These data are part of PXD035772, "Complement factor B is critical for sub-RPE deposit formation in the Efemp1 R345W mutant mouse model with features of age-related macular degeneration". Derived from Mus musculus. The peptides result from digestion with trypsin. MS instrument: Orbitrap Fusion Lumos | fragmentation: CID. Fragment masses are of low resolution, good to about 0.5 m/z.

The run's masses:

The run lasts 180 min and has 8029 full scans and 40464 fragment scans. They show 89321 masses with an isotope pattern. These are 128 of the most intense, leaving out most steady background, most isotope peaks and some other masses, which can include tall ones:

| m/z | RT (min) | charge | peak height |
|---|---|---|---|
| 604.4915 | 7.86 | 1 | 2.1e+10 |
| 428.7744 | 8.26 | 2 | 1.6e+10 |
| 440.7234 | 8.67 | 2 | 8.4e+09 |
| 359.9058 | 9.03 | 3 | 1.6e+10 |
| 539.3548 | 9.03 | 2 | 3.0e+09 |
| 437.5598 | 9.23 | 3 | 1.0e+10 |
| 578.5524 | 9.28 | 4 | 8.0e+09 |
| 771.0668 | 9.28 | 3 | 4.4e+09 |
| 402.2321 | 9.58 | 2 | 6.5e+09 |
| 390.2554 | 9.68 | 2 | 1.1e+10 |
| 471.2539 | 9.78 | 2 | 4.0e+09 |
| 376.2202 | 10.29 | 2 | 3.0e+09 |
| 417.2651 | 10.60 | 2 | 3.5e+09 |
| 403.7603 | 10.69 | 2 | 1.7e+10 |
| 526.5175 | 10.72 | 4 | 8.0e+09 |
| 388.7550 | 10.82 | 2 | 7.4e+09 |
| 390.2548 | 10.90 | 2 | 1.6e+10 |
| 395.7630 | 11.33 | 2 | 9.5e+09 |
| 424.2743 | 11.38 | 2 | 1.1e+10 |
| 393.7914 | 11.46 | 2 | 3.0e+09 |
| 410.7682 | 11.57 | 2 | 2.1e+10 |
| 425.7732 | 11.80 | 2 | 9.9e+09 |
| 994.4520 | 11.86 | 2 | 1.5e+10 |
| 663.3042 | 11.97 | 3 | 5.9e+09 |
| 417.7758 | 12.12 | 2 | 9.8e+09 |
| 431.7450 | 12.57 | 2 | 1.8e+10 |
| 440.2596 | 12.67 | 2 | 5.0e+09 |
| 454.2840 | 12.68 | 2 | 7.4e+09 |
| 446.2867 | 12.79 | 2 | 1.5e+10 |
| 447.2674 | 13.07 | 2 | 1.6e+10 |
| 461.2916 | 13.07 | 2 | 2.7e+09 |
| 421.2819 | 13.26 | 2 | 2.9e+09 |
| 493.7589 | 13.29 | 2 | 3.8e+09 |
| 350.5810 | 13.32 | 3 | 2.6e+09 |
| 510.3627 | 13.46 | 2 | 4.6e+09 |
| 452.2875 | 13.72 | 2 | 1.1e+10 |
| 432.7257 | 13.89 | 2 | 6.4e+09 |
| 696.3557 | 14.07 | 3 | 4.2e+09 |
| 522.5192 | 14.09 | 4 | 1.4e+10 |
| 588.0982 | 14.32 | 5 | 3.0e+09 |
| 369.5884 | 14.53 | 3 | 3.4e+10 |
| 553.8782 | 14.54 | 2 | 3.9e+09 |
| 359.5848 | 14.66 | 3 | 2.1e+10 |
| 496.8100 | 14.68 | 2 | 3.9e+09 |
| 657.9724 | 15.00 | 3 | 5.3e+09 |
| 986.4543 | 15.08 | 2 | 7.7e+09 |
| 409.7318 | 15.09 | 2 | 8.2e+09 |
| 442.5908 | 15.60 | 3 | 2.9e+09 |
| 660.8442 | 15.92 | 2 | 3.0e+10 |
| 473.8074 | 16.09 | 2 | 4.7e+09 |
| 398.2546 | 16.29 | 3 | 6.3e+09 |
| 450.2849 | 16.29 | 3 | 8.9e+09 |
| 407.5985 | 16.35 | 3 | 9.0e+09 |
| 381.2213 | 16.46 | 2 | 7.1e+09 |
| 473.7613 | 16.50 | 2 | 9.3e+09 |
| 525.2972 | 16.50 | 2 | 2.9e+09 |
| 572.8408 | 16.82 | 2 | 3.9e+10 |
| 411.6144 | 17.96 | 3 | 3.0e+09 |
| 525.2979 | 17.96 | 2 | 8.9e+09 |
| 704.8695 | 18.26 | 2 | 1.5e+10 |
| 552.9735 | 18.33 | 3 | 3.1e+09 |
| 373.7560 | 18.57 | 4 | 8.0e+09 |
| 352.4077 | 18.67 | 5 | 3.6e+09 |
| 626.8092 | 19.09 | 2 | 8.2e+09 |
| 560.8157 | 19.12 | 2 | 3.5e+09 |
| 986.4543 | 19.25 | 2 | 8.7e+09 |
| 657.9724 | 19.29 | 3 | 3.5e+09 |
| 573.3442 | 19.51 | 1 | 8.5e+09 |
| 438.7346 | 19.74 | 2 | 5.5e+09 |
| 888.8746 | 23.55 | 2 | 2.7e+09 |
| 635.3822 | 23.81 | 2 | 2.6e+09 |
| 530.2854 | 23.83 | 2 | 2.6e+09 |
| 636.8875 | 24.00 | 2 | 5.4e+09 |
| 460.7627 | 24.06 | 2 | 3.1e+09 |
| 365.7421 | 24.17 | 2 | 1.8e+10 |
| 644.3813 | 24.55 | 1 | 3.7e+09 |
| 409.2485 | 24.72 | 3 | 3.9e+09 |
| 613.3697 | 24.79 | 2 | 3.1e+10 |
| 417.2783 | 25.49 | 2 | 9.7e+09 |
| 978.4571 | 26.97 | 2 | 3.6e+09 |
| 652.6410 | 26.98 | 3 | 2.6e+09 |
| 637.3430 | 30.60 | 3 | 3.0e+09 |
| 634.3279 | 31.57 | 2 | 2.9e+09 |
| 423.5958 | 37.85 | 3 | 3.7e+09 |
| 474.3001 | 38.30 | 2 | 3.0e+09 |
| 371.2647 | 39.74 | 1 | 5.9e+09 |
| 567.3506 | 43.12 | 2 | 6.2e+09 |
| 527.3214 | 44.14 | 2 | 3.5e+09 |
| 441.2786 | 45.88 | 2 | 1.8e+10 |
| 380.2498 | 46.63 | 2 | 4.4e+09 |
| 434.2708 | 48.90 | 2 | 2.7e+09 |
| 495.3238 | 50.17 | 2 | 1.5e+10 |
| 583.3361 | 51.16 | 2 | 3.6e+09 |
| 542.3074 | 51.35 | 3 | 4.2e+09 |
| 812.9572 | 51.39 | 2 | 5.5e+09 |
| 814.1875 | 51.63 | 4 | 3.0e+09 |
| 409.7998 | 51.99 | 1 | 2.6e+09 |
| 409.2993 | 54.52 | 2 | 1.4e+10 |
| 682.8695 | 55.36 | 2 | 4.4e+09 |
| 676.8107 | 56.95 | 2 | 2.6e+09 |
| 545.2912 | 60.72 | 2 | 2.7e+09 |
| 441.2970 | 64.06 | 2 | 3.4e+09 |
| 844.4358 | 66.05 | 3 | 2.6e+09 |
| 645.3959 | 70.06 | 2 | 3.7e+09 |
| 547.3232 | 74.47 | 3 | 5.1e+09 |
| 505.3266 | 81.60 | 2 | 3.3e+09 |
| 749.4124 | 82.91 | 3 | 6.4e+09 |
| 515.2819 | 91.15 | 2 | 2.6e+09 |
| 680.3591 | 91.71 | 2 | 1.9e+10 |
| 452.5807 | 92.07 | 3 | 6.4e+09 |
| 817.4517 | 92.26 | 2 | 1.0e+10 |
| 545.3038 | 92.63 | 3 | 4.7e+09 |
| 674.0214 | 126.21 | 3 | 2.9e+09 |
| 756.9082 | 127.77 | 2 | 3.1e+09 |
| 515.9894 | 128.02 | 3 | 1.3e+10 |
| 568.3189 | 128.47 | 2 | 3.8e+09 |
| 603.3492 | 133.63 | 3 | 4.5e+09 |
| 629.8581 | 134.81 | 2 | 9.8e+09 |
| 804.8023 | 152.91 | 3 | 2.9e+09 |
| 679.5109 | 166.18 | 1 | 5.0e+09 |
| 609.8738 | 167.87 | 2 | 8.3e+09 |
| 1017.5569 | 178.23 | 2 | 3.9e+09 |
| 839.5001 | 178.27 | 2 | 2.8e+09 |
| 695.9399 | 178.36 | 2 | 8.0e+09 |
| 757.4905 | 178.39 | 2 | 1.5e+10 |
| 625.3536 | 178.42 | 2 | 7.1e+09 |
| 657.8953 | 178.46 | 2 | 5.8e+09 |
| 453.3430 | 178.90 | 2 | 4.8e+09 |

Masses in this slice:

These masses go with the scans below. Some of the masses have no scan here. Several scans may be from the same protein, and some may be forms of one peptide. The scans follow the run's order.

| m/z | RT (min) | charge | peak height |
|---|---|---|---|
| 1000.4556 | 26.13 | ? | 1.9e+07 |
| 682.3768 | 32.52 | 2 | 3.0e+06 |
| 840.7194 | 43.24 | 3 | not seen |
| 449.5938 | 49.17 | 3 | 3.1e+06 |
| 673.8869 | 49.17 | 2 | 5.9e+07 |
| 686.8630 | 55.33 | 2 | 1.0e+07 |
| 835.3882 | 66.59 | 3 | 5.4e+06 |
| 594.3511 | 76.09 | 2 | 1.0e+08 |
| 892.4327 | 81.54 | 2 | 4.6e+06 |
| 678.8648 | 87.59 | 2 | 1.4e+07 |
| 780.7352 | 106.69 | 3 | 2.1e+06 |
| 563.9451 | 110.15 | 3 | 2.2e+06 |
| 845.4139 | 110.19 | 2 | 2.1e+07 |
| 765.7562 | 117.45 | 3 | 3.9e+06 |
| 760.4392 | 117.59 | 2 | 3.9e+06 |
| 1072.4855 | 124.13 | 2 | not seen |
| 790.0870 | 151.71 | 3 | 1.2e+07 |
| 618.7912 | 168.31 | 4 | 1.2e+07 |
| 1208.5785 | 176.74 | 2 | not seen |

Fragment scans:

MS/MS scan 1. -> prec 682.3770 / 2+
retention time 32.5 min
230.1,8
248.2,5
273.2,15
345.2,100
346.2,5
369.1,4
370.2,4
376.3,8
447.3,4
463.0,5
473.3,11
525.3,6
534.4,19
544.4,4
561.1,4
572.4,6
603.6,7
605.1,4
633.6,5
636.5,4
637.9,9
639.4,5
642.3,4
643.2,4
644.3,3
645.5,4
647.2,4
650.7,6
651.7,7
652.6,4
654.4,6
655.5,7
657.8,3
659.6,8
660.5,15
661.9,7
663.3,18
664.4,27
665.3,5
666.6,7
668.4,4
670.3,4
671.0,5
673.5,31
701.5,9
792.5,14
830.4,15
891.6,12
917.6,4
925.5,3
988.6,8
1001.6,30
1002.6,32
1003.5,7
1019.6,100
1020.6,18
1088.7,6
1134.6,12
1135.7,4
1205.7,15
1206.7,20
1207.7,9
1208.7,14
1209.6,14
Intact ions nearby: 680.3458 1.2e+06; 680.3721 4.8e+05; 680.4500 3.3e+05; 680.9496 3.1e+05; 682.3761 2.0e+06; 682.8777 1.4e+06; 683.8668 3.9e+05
Candidates:
1) (+229.16)-N(+0.98)QVEESAK(+229.16), highly likely
Ion assignments: 345.2 (b1) | 376.3 (y1) | 447.3 (y2) | 473.3 (b2) | 534.4 (y3) | 544.4 (a3) | 572.4 (b3) | 645.5 (y4-H2O) | 663.3 (y4) | 673.5 (precursor-H2O++) | 701.5 (b4) | 792.5 (y5) | 830.4 (b5) | 891.6 (y6) | 988.6 (b7) | 1001.6 (y7-H2O) | 1002.6 (y7-NH3) | 1003.5 (y7-NH3 13C) | 1019.6 (y7) | 1020.6 (y7 13C)

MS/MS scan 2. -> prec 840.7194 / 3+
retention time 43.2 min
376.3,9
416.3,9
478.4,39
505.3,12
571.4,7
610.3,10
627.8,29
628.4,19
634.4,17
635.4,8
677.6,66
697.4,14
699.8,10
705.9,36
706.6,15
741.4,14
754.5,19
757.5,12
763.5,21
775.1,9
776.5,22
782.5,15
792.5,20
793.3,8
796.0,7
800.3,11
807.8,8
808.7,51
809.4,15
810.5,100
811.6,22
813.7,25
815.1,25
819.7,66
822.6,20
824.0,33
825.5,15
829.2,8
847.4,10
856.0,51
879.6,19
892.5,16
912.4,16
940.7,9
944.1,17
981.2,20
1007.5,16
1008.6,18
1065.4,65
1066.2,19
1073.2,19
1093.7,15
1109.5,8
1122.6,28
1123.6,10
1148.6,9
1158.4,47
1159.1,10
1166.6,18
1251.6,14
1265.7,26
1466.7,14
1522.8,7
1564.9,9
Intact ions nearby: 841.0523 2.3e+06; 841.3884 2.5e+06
Candidates:
1) (+229.16)-EGGHSLPM(+15.99)SQEDDEEEEK(+229.16), almost certain
Ion assignments: 376.3 (y1) | 416.3 (b2) | 505.3 (y2) | 571.4 (b9++) | 610.3 (b4) | 634.4 (y3) | 697.4 (b5) | 699.8 (b11++) | 757.5 (b12++) | 763.5 (y4) | 782.5 (a6) | 792.5 (b6-H2O) | 793.3 (b6-H2O 13C) | 807.8 (y11++) | 810.5 (b6) | 811.6 (b6 13C) | 815.1 (b13++) | 856.0 (y12++) | 879.6 (b14++ or a7) | 892.5 (y5) | 912.4 (y13++) | 944.1 (b15++) | 1007.5 (y6) | 1008.6 (b16++) | 1073.2 (b17++) | 1122.6 (y7) | 1123.6 (y7 13C) | 1251.6 (y8) | 1466.7 (y10)

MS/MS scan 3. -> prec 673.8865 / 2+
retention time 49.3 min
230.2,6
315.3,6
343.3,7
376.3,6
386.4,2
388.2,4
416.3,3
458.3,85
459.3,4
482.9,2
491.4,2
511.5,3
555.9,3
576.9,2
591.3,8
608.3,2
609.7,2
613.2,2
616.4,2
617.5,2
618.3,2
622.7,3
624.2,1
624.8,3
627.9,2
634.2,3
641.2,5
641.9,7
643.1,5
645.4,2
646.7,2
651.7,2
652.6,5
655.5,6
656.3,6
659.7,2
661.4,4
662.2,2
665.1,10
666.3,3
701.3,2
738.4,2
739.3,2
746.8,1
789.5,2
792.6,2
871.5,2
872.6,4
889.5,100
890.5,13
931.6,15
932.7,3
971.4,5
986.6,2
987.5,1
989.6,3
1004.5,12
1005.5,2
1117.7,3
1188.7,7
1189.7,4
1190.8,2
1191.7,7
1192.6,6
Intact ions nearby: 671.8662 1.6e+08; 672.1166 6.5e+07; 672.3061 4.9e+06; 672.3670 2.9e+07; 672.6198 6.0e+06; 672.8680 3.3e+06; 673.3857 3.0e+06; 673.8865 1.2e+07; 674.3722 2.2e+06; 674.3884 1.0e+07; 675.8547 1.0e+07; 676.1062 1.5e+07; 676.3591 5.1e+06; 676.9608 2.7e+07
Candidates:
1) (+229.16)-IDPNSGGTK(+229.16), almost certain
Ion assignments: 315.3 (a1) | 343.3 (b1) | 376.3 (y1) | 458.3 (b2) | 591.3 (y4) | 661.4 (y5-NH3) | 665.1 (precursor-H2O++) | 738.4 (b5-H2O) | 871.5 (y7-H2O) | 872.6 (y7-NH3) | 889.5 (y7) | 890.5 (y7 13C) | 971.4 (b8) | 986.6 (y8-H2O) | 1004.5 (y8) | 1005.5 (y8 13C)

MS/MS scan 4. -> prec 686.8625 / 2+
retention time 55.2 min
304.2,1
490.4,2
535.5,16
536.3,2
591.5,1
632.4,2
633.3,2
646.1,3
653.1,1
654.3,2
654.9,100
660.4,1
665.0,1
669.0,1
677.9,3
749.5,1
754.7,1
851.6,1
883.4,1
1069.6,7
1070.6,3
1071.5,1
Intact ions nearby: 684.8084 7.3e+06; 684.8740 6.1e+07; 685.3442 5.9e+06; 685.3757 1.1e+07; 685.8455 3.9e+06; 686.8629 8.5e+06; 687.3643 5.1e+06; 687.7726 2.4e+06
Candidates:
1) (+229.16)-M(+15.99)FTEENK(+229.16), highly likely
Ion assignments: 490.4 (y2) | 677.9 (precursor-H2O++)

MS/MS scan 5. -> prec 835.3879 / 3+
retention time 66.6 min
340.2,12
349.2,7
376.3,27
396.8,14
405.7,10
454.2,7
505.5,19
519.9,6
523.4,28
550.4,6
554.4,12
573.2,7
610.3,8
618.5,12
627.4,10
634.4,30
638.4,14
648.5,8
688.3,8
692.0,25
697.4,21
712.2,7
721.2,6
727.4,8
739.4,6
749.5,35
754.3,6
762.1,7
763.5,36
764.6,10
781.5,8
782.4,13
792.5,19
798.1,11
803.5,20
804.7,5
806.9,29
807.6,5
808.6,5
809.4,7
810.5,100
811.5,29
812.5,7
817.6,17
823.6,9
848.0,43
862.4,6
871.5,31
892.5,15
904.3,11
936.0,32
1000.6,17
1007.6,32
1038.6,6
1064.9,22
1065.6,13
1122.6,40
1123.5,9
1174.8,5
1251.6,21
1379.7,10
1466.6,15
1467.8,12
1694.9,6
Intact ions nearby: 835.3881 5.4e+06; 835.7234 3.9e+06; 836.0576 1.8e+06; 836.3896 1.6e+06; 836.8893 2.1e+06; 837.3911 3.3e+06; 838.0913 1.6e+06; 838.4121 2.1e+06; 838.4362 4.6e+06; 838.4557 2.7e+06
Compared with scan 2, this peptide measures about 15.99 Da lighter. Recurring here: scan 2's y2, y3, y4, y5, y6, y7, y8 and y10. Moved by the same mass, divided by the ion's charge: that scan's b11++ to 692.0, b12++ to 749.5, b13++ to 806.9, b15++ to 936.0, b16++ to 1000.6.
Candidates:
1) (+229.16)-EGGHSLPMSQEDDEEEEK(+229.16), almost certain
Ion assignments: 349.2 (b5++) | 376.3 (y1) | 405.7 (b6++) | 454.2 (b7++) | 505.5 (y2) | 519.9 (b8++) | 554.4 (b9-H2O++) | 610.3 (b4) | 618.5 (b10-H2O++) | 627.4 (b10++) | 634.4 (y3) | 692.0 (b11++) | 697.4 (b5) | 749.5 (b12++) | 763.5 (y4) | 764.6 (y4 13C) | 782.4 (a6) | 792.5 (b6-H2O) | 798.1 (b13-H2O++) | 806.9 (b13++) | 810.5 (b6) | 811.5 (b6 13C) | 848.0 (y12++) | 862.4 (b14-H2O++) | 871.5 (b14++) | 892.5 (y5) | 904.3 (y13++) | 936.0 (b15++) | 1000.6 (b16++) | 1007.6 (y6) | 1038.6 (b8) | 1122.6 (y7) | 1123.5 (y7 13C) | 1251.6 (y8) | 1379.7 (y9) | 1466.6 (y10) | 1467.8 (y10 13C) | 1694.9 (y12)

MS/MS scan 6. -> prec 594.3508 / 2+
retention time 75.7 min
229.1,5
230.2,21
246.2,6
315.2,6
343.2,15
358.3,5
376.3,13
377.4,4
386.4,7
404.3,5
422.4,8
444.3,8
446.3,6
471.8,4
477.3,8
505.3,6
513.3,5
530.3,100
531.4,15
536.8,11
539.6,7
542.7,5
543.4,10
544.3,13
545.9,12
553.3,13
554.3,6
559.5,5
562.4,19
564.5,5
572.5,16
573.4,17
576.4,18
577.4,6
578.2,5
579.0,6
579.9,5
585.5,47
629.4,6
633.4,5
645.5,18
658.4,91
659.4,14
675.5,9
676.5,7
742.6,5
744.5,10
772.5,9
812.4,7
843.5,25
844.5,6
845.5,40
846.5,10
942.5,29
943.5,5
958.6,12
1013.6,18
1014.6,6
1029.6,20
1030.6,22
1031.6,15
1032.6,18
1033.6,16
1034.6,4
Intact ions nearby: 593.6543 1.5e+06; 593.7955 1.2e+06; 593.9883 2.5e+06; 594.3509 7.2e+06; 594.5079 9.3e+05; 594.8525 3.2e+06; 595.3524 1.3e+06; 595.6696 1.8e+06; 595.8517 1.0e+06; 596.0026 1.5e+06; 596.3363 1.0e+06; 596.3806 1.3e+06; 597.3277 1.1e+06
Candidates:
1) (+229.16)-LTVDNAVAR, almost certain
Ion assignments: 229.1 (y2-NH3) | 246.2 (y2) | 315.2 (a1) | 343.2 (b1) | 444.3 (b2) | 513.3 (y5-NH3) | 530.3 (y5) | 531.4 (y5 13C) | 543.4 (b3) | 585.5 (precursor-H2O++) | 645.5 (y6) | 658.4 (b4) | 659.4 (b4 13C) | 744.5 (y7) | 772.5 (b5) | 843.5 (b6) | 844.5 (b6 13C) | 845.5 (y8) | 846.5 (y8 13C) | 942.5 (b7) | 943.5 (b7 13C) | 1013.6 (b8) | 1014.6 (b8 13C)

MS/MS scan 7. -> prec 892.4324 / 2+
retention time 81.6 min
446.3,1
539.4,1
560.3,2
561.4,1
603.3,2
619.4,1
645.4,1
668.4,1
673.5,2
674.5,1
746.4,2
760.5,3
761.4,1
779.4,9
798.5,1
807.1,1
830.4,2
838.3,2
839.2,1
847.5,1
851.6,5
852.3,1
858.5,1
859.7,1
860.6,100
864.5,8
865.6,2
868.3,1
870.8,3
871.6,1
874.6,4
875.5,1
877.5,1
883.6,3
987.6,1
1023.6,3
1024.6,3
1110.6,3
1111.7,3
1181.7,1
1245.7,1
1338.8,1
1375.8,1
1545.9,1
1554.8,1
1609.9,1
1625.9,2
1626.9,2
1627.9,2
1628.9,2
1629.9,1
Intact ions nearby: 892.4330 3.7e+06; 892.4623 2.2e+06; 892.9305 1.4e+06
Candidates:
1) (+229.16)-DEESTM(+15.99)LQTSLER, about even
2) (+229.16)-TVDESSRNMSSWR, less likely
The fragments do not clearly separate these candidates.
Ion assignments under the best match: 883.6 (precursor-H2O++) | 1023.6 (a7)

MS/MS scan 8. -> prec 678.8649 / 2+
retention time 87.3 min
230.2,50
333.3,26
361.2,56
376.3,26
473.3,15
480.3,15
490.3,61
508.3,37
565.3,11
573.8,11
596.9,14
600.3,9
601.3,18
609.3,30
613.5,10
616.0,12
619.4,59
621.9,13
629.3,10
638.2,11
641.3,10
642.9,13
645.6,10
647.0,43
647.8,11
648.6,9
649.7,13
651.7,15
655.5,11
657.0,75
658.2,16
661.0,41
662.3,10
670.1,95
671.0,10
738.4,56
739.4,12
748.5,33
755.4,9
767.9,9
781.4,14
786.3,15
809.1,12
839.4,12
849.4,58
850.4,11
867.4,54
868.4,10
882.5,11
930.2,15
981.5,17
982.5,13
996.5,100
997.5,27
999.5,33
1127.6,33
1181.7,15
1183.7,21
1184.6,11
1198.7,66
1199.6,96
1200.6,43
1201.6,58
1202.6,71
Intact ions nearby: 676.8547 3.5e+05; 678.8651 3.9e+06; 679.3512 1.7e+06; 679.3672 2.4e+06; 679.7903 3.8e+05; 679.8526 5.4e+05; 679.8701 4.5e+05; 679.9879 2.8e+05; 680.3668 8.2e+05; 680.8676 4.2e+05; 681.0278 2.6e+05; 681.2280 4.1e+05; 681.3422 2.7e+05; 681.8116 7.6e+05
Candidates:
1) (+229.16)-MFTEENK(+229.16), almost certain
Ion assignments: 333.3 (a1) | 361.2 (b1) | 376.3 (y1) | 473.3 (y2-NH3) | 480.3 (a2) | 490.3 (y2) | 508.3 (b2) | 609.3 (b3) | 619.4 (y3) | 670.1 (precursor-H2O++) | 738.4 (b4) | 739.4 (b4 13C) | 748.5 (y4) | 839.4 (a5) | 849.4 (y5) | 850.4 (y5 13C) | 867.4 (b5) | 868.4 (b5 13C) | 981.5 (b6) | 982.5 (b6 13C) | 996.5 (y6) | 997.5 (y6 13C)

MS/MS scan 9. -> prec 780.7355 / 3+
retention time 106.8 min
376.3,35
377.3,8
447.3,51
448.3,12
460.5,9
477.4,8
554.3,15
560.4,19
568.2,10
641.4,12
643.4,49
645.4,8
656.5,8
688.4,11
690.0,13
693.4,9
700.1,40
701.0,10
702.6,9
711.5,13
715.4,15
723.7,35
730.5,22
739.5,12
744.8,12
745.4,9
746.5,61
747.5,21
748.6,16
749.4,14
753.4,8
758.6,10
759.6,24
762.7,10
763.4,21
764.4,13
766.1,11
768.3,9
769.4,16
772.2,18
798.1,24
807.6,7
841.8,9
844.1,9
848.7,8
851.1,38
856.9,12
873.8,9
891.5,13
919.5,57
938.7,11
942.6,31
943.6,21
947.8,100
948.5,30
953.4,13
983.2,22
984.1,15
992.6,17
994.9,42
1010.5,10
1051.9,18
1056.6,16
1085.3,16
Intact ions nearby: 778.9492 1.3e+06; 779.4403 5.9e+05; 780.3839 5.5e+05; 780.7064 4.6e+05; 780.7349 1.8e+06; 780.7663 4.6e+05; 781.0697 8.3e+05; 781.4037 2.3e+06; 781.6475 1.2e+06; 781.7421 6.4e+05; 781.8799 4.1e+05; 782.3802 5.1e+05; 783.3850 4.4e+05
Candidates:
1) (+229.16)-ASGISTPVSNDM(+15.99)C(+57.02)SQLAK(+229.16), almost certain
Ion assignments: 376.3 (y1) | 377.3 (y1 13C) | 447.3 (y2) | 448.3 (y2 13C) | 560.4 (y3) | 645.4 (b5) | 656.5 (y9++) | 688.4 (y4) | 700.1 (y10++) | 746.5 (b6) | 747.5 (b6 13C) | 798.1 (y12++) | 848.7 (y13++) | 942.6 (b8) | 943.6 (b8 13C) | 947.8 (b16++) | 948.5 (y15++) | 983.2 (b17++)

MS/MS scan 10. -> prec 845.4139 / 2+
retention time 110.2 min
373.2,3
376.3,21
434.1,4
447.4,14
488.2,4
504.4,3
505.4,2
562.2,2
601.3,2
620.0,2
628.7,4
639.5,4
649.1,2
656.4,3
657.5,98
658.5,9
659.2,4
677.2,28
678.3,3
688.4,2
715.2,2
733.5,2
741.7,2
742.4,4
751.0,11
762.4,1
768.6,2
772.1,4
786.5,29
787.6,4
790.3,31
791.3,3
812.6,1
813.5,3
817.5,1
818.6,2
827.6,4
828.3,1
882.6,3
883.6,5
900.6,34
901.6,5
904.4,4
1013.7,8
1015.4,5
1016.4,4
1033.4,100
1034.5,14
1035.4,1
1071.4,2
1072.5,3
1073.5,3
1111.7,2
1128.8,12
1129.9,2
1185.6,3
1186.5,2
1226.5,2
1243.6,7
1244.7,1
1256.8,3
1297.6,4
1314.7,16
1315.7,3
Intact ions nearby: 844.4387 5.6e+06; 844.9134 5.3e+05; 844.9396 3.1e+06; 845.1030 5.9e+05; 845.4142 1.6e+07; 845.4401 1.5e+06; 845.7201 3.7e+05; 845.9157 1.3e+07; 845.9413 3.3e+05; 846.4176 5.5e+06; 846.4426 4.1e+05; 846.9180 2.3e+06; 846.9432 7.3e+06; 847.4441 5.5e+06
Candidates:
1) (+42.01)-M(+15.99)DEQDLNEPLAK(+229.16), almost certain
Ion assignments: 376.3 (y1) | 434.1 (b3) | 447.4 (y2) | 562.2 (b4) | 639.5 (y4-H2O) | 657.5 (y4) | 658.5 (y4 13C) | 677.2 (b5) | 678.3 (b5 13C) | 751.0 (y11++) | 768.6 (y5-H2O) | 786.5 (y5) | 787.6 (y5 13C) | 790.3 (b6) | 791.3 (b6 13C) | 882.6 (y6-H2O) | 883.6 (y6-NH3) | 900.6 (y6) | 901.6 (y6 13C) | 904.4 (b7) | 1013.7 (y7) | 1015.4 (b8-H2O) | 1033.4 (b8) | 1034.5 (b8 13C) | 1111.7 (y8-NH3) | 1128.8 (y8) | 1129.9 (y8 13C) | 1226.5 (b10-NH3) | 1243.6 (b10) | 1244.7 (b10 13C) | 1256.8 (y9) | 1297.6 (b11-NH3) | 1314.7 (b11) | 1315.7 (b11 13C)

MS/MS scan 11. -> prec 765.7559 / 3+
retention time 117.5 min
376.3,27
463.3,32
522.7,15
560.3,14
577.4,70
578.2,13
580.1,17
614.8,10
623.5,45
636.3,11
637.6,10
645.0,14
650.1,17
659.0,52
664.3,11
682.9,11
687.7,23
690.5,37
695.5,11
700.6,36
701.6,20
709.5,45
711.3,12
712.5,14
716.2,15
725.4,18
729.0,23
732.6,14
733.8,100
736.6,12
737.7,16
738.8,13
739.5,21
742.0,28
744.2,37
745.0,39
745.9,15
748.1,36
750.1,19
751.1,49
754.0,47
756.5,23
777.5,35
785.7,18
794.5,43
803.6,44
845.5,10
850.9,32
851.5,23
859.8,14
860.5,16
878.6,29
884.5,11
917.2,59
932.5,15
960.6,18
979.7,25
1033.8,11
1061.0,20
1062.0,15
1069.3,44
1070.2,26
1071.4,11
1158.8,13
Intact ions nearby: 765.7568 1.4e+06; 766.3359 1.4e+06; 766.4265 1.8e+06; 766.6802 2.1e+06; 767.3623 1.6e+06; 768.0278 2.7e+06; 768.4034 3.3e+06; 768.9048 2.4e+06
Candidates:
1) (+229.16)-SDRETLLNSATTSLNSK(+229.16), almost certain
Ion assignments: 376.3 (y1) | 463.3 (y2) | 577.4 (y3) | 578.2 (y3 13C) | 580.1 (b8++) | 623.5 (b9++) | 650.1 (b10-H2O++) | 659.0 (b10++) | 682.9 (y11++) | 690.5 (y4) | 709.5 (b11++) | 739.5 (y12++) | 777.5 (y5) | 794.5 (b13-H2O++) | 803.6 (b13++) | 878.6 (y6) | 917.2 (b15++) | 932.5 (y15++) | 960.6 (b16++) | 979.7 (y7) | 1158.8 (b8)

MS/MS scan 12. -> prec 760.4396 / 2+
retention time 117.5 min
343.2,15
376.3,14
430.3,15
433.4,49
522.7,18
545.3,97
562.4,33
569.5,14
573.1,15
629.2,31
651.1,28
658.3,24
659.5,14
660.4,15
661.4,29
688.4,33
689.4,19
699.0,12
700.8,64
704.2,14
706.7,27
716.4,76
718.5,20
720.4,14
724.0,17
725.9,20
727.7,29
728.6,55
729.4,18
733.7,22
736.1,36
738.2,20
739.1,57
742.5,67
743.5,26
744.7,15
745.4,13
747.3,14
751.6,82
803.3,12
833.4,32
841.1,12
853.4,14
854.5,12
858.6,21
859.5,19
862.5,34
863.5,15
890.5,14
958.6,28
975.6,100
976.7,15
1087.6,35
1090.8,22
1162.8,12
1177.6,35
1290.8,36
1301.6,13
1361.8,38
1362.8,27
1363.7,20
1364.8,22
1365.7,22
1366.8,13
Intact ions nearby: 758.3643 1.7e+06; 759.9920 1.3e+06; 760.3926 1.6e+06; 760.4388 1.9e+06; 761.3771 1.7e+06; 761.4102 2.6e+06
Candidates:
1) (+229.16)-ISDLSNVEGK(+229.16), almost certain
Ion assignments: 343.2 (b1) | 376.3 (y1) | 430.3 (b2) | 433.4 (y2) | 545.3 (b3) | 562.4 (y3) | 658.3 (b4) | 661.4 (y4) | 751.6 (precursor-H2O++) | 862.5 (y6) | 863.5 (y6 13C) | 958.6 (b7) | 975.6 (y7) | 976.7 (y7 13C) | 1087.6 (b8) | 1177.6 (y9)

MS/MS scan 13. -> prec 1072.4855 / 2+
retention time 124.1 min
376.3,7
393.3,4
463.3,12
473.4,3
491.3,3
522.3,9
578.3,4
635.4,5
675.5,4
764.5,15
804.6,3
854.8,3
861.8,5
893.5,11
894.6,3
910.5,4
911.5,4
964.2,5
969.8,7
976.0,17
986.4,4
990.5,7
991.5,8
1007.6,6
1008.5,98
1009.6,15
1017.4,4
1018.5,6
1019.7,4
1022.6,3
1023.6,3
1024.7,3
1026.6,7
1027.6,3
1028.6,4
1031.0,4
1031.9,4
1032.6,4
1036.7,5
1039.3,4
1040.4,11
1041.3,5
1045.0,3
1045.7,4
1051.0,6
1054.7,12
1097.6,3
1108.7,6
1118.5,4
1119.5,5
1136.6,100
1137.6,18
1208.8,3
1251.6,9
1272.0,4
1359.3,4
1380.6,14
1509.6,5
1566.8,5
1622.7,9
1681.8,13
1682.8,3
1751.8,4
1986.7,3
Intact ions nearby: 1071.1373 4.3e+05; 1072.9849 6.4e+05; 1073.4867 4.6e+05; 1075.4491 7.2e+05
Candidates:
1) (+229.16)-YELEEDGAPFGEDSNSR, almost certain
Ion assignments: 376.3 (y3) | 393.3 (b1) | 463.3 (y4) | 522.3 (b2) | 578.3 (y5) | 635.4 (b3) | 764.5 (b4 or y7) | 893.5 (b5) | 894.6 (b5 13C) | 991.5 (y9-NH3 or b6-NH3) | 1008.5 (b6 or y9) | 1108.7 (a8) | 1136.6 (y11) | 1137.6 (y11 13C) | 1251.6 (y12) | 1380.6 (y13 or b10) | 1509.6 (y14) | 1566.8 (b12) | 1622.7 (y15) | 1681.8 (b13) | 1682.8 (b13 13C)

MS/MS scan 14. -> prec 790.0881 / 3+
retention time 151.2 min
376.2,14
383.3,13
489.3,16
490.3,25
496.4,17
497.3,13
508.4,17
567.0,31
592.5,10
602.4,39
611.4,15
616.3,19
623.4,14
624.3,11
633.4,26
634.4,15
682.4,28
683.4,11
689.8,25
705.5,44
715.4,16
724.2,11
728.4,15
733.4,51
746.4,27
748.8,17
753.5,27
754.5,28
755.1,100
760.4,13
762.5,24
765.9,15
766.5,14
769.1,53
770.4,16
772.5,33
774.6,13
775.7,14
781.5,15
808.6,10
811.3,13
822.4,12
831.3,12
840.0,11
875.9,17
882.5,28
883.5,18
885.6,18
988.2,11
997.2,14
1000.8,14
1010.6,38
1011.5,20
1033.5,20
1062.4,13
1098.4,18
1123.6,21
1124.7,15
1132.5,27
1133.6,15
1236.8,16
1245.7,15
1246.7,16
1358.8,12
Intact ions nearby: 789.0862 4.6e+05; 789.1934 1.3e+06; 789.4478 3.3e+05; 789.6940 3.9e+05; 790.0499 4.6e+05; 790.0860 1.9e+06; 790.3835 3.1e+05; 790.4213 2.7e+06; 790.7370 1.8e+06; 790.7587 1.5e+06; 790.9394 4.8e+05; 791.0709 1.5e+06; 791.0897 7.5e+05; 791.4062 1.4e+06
Candidates:
1) (+229.16)-TM(+15.99)VQSPSGVILQEAADIHAR, almost certain
Ion assignments: 383.3 (y3) | 496.4 (y4) | 567.0 (b9++) | 611.4 (y5) | 623.4 (b10++) | 682.4 (y6) | 683.4 (y6 13C) | 705.5 (b4) | 753.5 (y7) | 808.6 (b13++) | 882.5 (y8) | 883.5 (y8 13C) | 1010.6 (y9) | 1011.5 (y9 13C) | 1033.5 (b8) | 1062.4 (b18++) | 1123.6 (y10) | 1124.7 (y10 13C) | 1132.5 (b9) | 1133.6 (b9 13C) | 1236.8 (y11) | 1245.7 (b10) | 1358.8 (b11)

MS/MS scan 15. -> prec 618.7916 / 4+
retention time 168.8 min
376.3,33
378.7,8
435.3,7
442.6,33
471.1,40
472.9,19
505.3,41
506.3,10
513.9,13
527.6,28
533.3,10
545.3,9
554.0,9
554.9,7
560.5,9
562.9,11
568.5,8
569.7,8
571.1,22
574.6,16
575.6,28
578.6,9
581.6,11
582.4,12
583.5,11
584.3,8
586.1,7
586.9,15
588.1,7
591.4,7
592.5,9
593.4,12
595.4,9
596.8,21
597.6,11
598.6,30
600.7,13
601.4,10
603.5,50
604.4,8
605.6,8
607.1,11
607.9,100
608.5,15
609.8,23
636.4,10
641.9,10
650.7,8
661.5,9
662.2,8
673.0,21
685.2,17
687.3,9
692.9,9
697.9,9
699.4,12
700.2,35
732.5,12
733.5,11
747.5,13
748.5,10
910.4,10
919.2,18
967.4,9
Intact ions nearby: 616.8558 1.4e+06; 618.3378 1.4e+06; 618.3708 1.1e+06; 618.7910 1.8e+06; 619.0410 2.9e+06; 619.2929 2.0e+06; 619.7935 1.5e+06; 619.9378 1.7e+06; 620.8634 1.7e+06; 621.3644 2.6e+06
Candidates: unidentified

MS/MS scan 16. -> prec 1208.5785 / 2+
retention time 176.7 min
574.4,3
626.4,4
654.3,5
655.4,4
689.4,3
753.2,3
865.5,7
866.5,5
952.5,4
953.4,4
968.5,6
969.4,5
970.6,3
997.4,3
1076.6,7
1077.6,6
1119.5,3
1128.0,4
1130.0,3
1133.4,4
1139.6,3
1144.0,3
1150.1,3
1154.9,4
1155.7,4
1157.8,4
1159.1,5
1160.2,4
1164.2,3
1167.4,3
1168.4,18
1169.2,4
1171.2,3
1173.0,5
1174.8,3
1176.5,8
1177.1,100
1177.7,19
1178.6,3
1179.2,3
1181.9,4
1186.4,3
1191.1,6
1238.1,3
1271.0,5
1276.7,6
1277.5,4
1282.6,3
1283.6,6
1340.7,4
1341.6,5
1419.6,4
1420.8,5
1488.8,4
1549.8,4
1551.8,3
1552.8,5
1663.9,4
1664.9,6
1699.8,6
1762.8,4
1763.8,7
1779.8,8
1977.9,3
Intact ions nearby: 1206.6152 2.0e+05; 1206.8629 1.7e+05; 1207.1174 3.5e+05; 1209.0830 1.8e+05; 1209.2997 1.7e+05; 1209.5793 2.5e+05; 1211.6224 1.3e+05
Candidates:
1) (+229.16)-YNFPNPNPFVEDDM(+15.99)DK(+229.16), highly likely
Ion assignments: 626.4 (a3) | 654.3 (b3) | 753.2 (y4) | 865.5 (b5) | 997.4 (y6) | 1076.6 (b7) | 1077.6 (b7 13C) | 1155.7 (b8-H2O) | 1340.7 (y9) | 1419.6 (b10) | 1551.8 (y11) | 1663.9 (b12) | 1762.8 (y13)

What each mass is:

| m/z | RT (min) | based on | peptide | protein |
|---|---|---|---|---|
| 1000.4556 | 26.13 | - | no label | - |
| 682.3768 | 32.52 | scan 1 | (+229.16)-N(+0.98)QVEESAK(+229.16) | Slmap |
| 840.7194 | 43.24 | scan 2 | (+229.16)-EGGHSLPM(+15.99)SQEDDEEEEK(+229.16) | Hrc |
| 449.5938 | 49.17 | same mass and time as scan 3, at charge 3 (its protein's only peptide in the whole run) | (+229.16)-IDPNSGGTK(+229.16) | Ighv1-72 (or a close relative) (rests on one peptide) |
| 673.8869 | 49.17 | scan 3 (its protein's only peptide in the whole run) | (+229.16)-IDPNSGGTK(+229.16) | Ighv1-72 (or a close relative) (rests on one peptide) |
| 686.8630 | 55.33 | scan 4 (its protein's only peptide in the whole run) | (+229.16)-M(+15.99)FTEENK(+229.16) | Ggps1 (rests on one peptide) |
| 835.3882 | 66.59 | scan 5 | (+229.16)-EGGHSLPMSQEDDEEEEK(+229.16) | Hrc |
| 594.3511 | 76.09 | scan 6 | (+229.16)-LTVDNAVAR | Dsp |
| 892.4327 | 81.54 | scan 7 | (+229.16)-DEESTM(+15.99)LQTSLER (uncertain) | Fyco1, if the peptide is right |
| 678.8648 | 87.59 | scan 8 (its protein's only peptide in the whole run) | (+229.16)-MFTEENK(+229.16) | Ggps1 (rests on one peptide) |
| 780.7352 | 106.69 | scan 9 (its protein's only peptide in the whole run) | (+229.16)-ASGISTPVSNDM(+15.99)C(+57.02)SQLAK(+229.16) | Adamtsl1 (rests on one peptide) |
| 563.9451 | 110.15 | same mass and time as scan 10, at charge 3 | (+42.01)-M(+15.99)DEQDLNEPLAK(+229.16) | Slmap |
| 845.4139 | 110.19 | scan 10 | (+42.01)-M(+15.99)DEQDLNEPLAK(+229.16) | Slmap |
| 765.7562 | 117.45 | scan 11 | (+229.16)-SDRETLLNSATTSLNSK(+229.16) | Cct4 |
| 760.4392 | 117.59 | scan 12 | (+229.16)-ISDLSNVEGK(+229.16) | Nrdc |
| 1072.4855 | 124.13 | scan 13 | (+229.16)-YELEEDGAPFGEDSNSR | Nrdc |
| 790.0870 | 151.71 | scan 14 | (+229.16)-TM(+15.99)VQSPSGVILQEAADIHAR | Dsp |
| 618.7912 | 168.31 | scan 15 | no label | - |
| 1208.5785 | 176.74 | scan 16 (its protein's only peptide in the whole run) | (+229.16)-YNFPNPNPFVEDDM(+15.99)DK(+229.16) | Eif3d (rests on one peptide) |

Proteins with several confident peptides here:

- Scans 1 and 10: 2 peptides of Sarcolemmal membrane-associated protein (Slmap, Q3URD3). These scans cover residues 484-495 and 553-560 of its 845 residues.
- Scans 6 and 14: 2 peptides of Desmoplakin (Dsp, E9Q557). These scans cover residues 995-1014 and 2079-2087 of its 2883 residues.
- Scans 12 and 13: 2 peptides of Nardilysin (Nrdc, Q8BHG1). These scans cover residues 124-133 and 1104-1120 of its 1161 residues.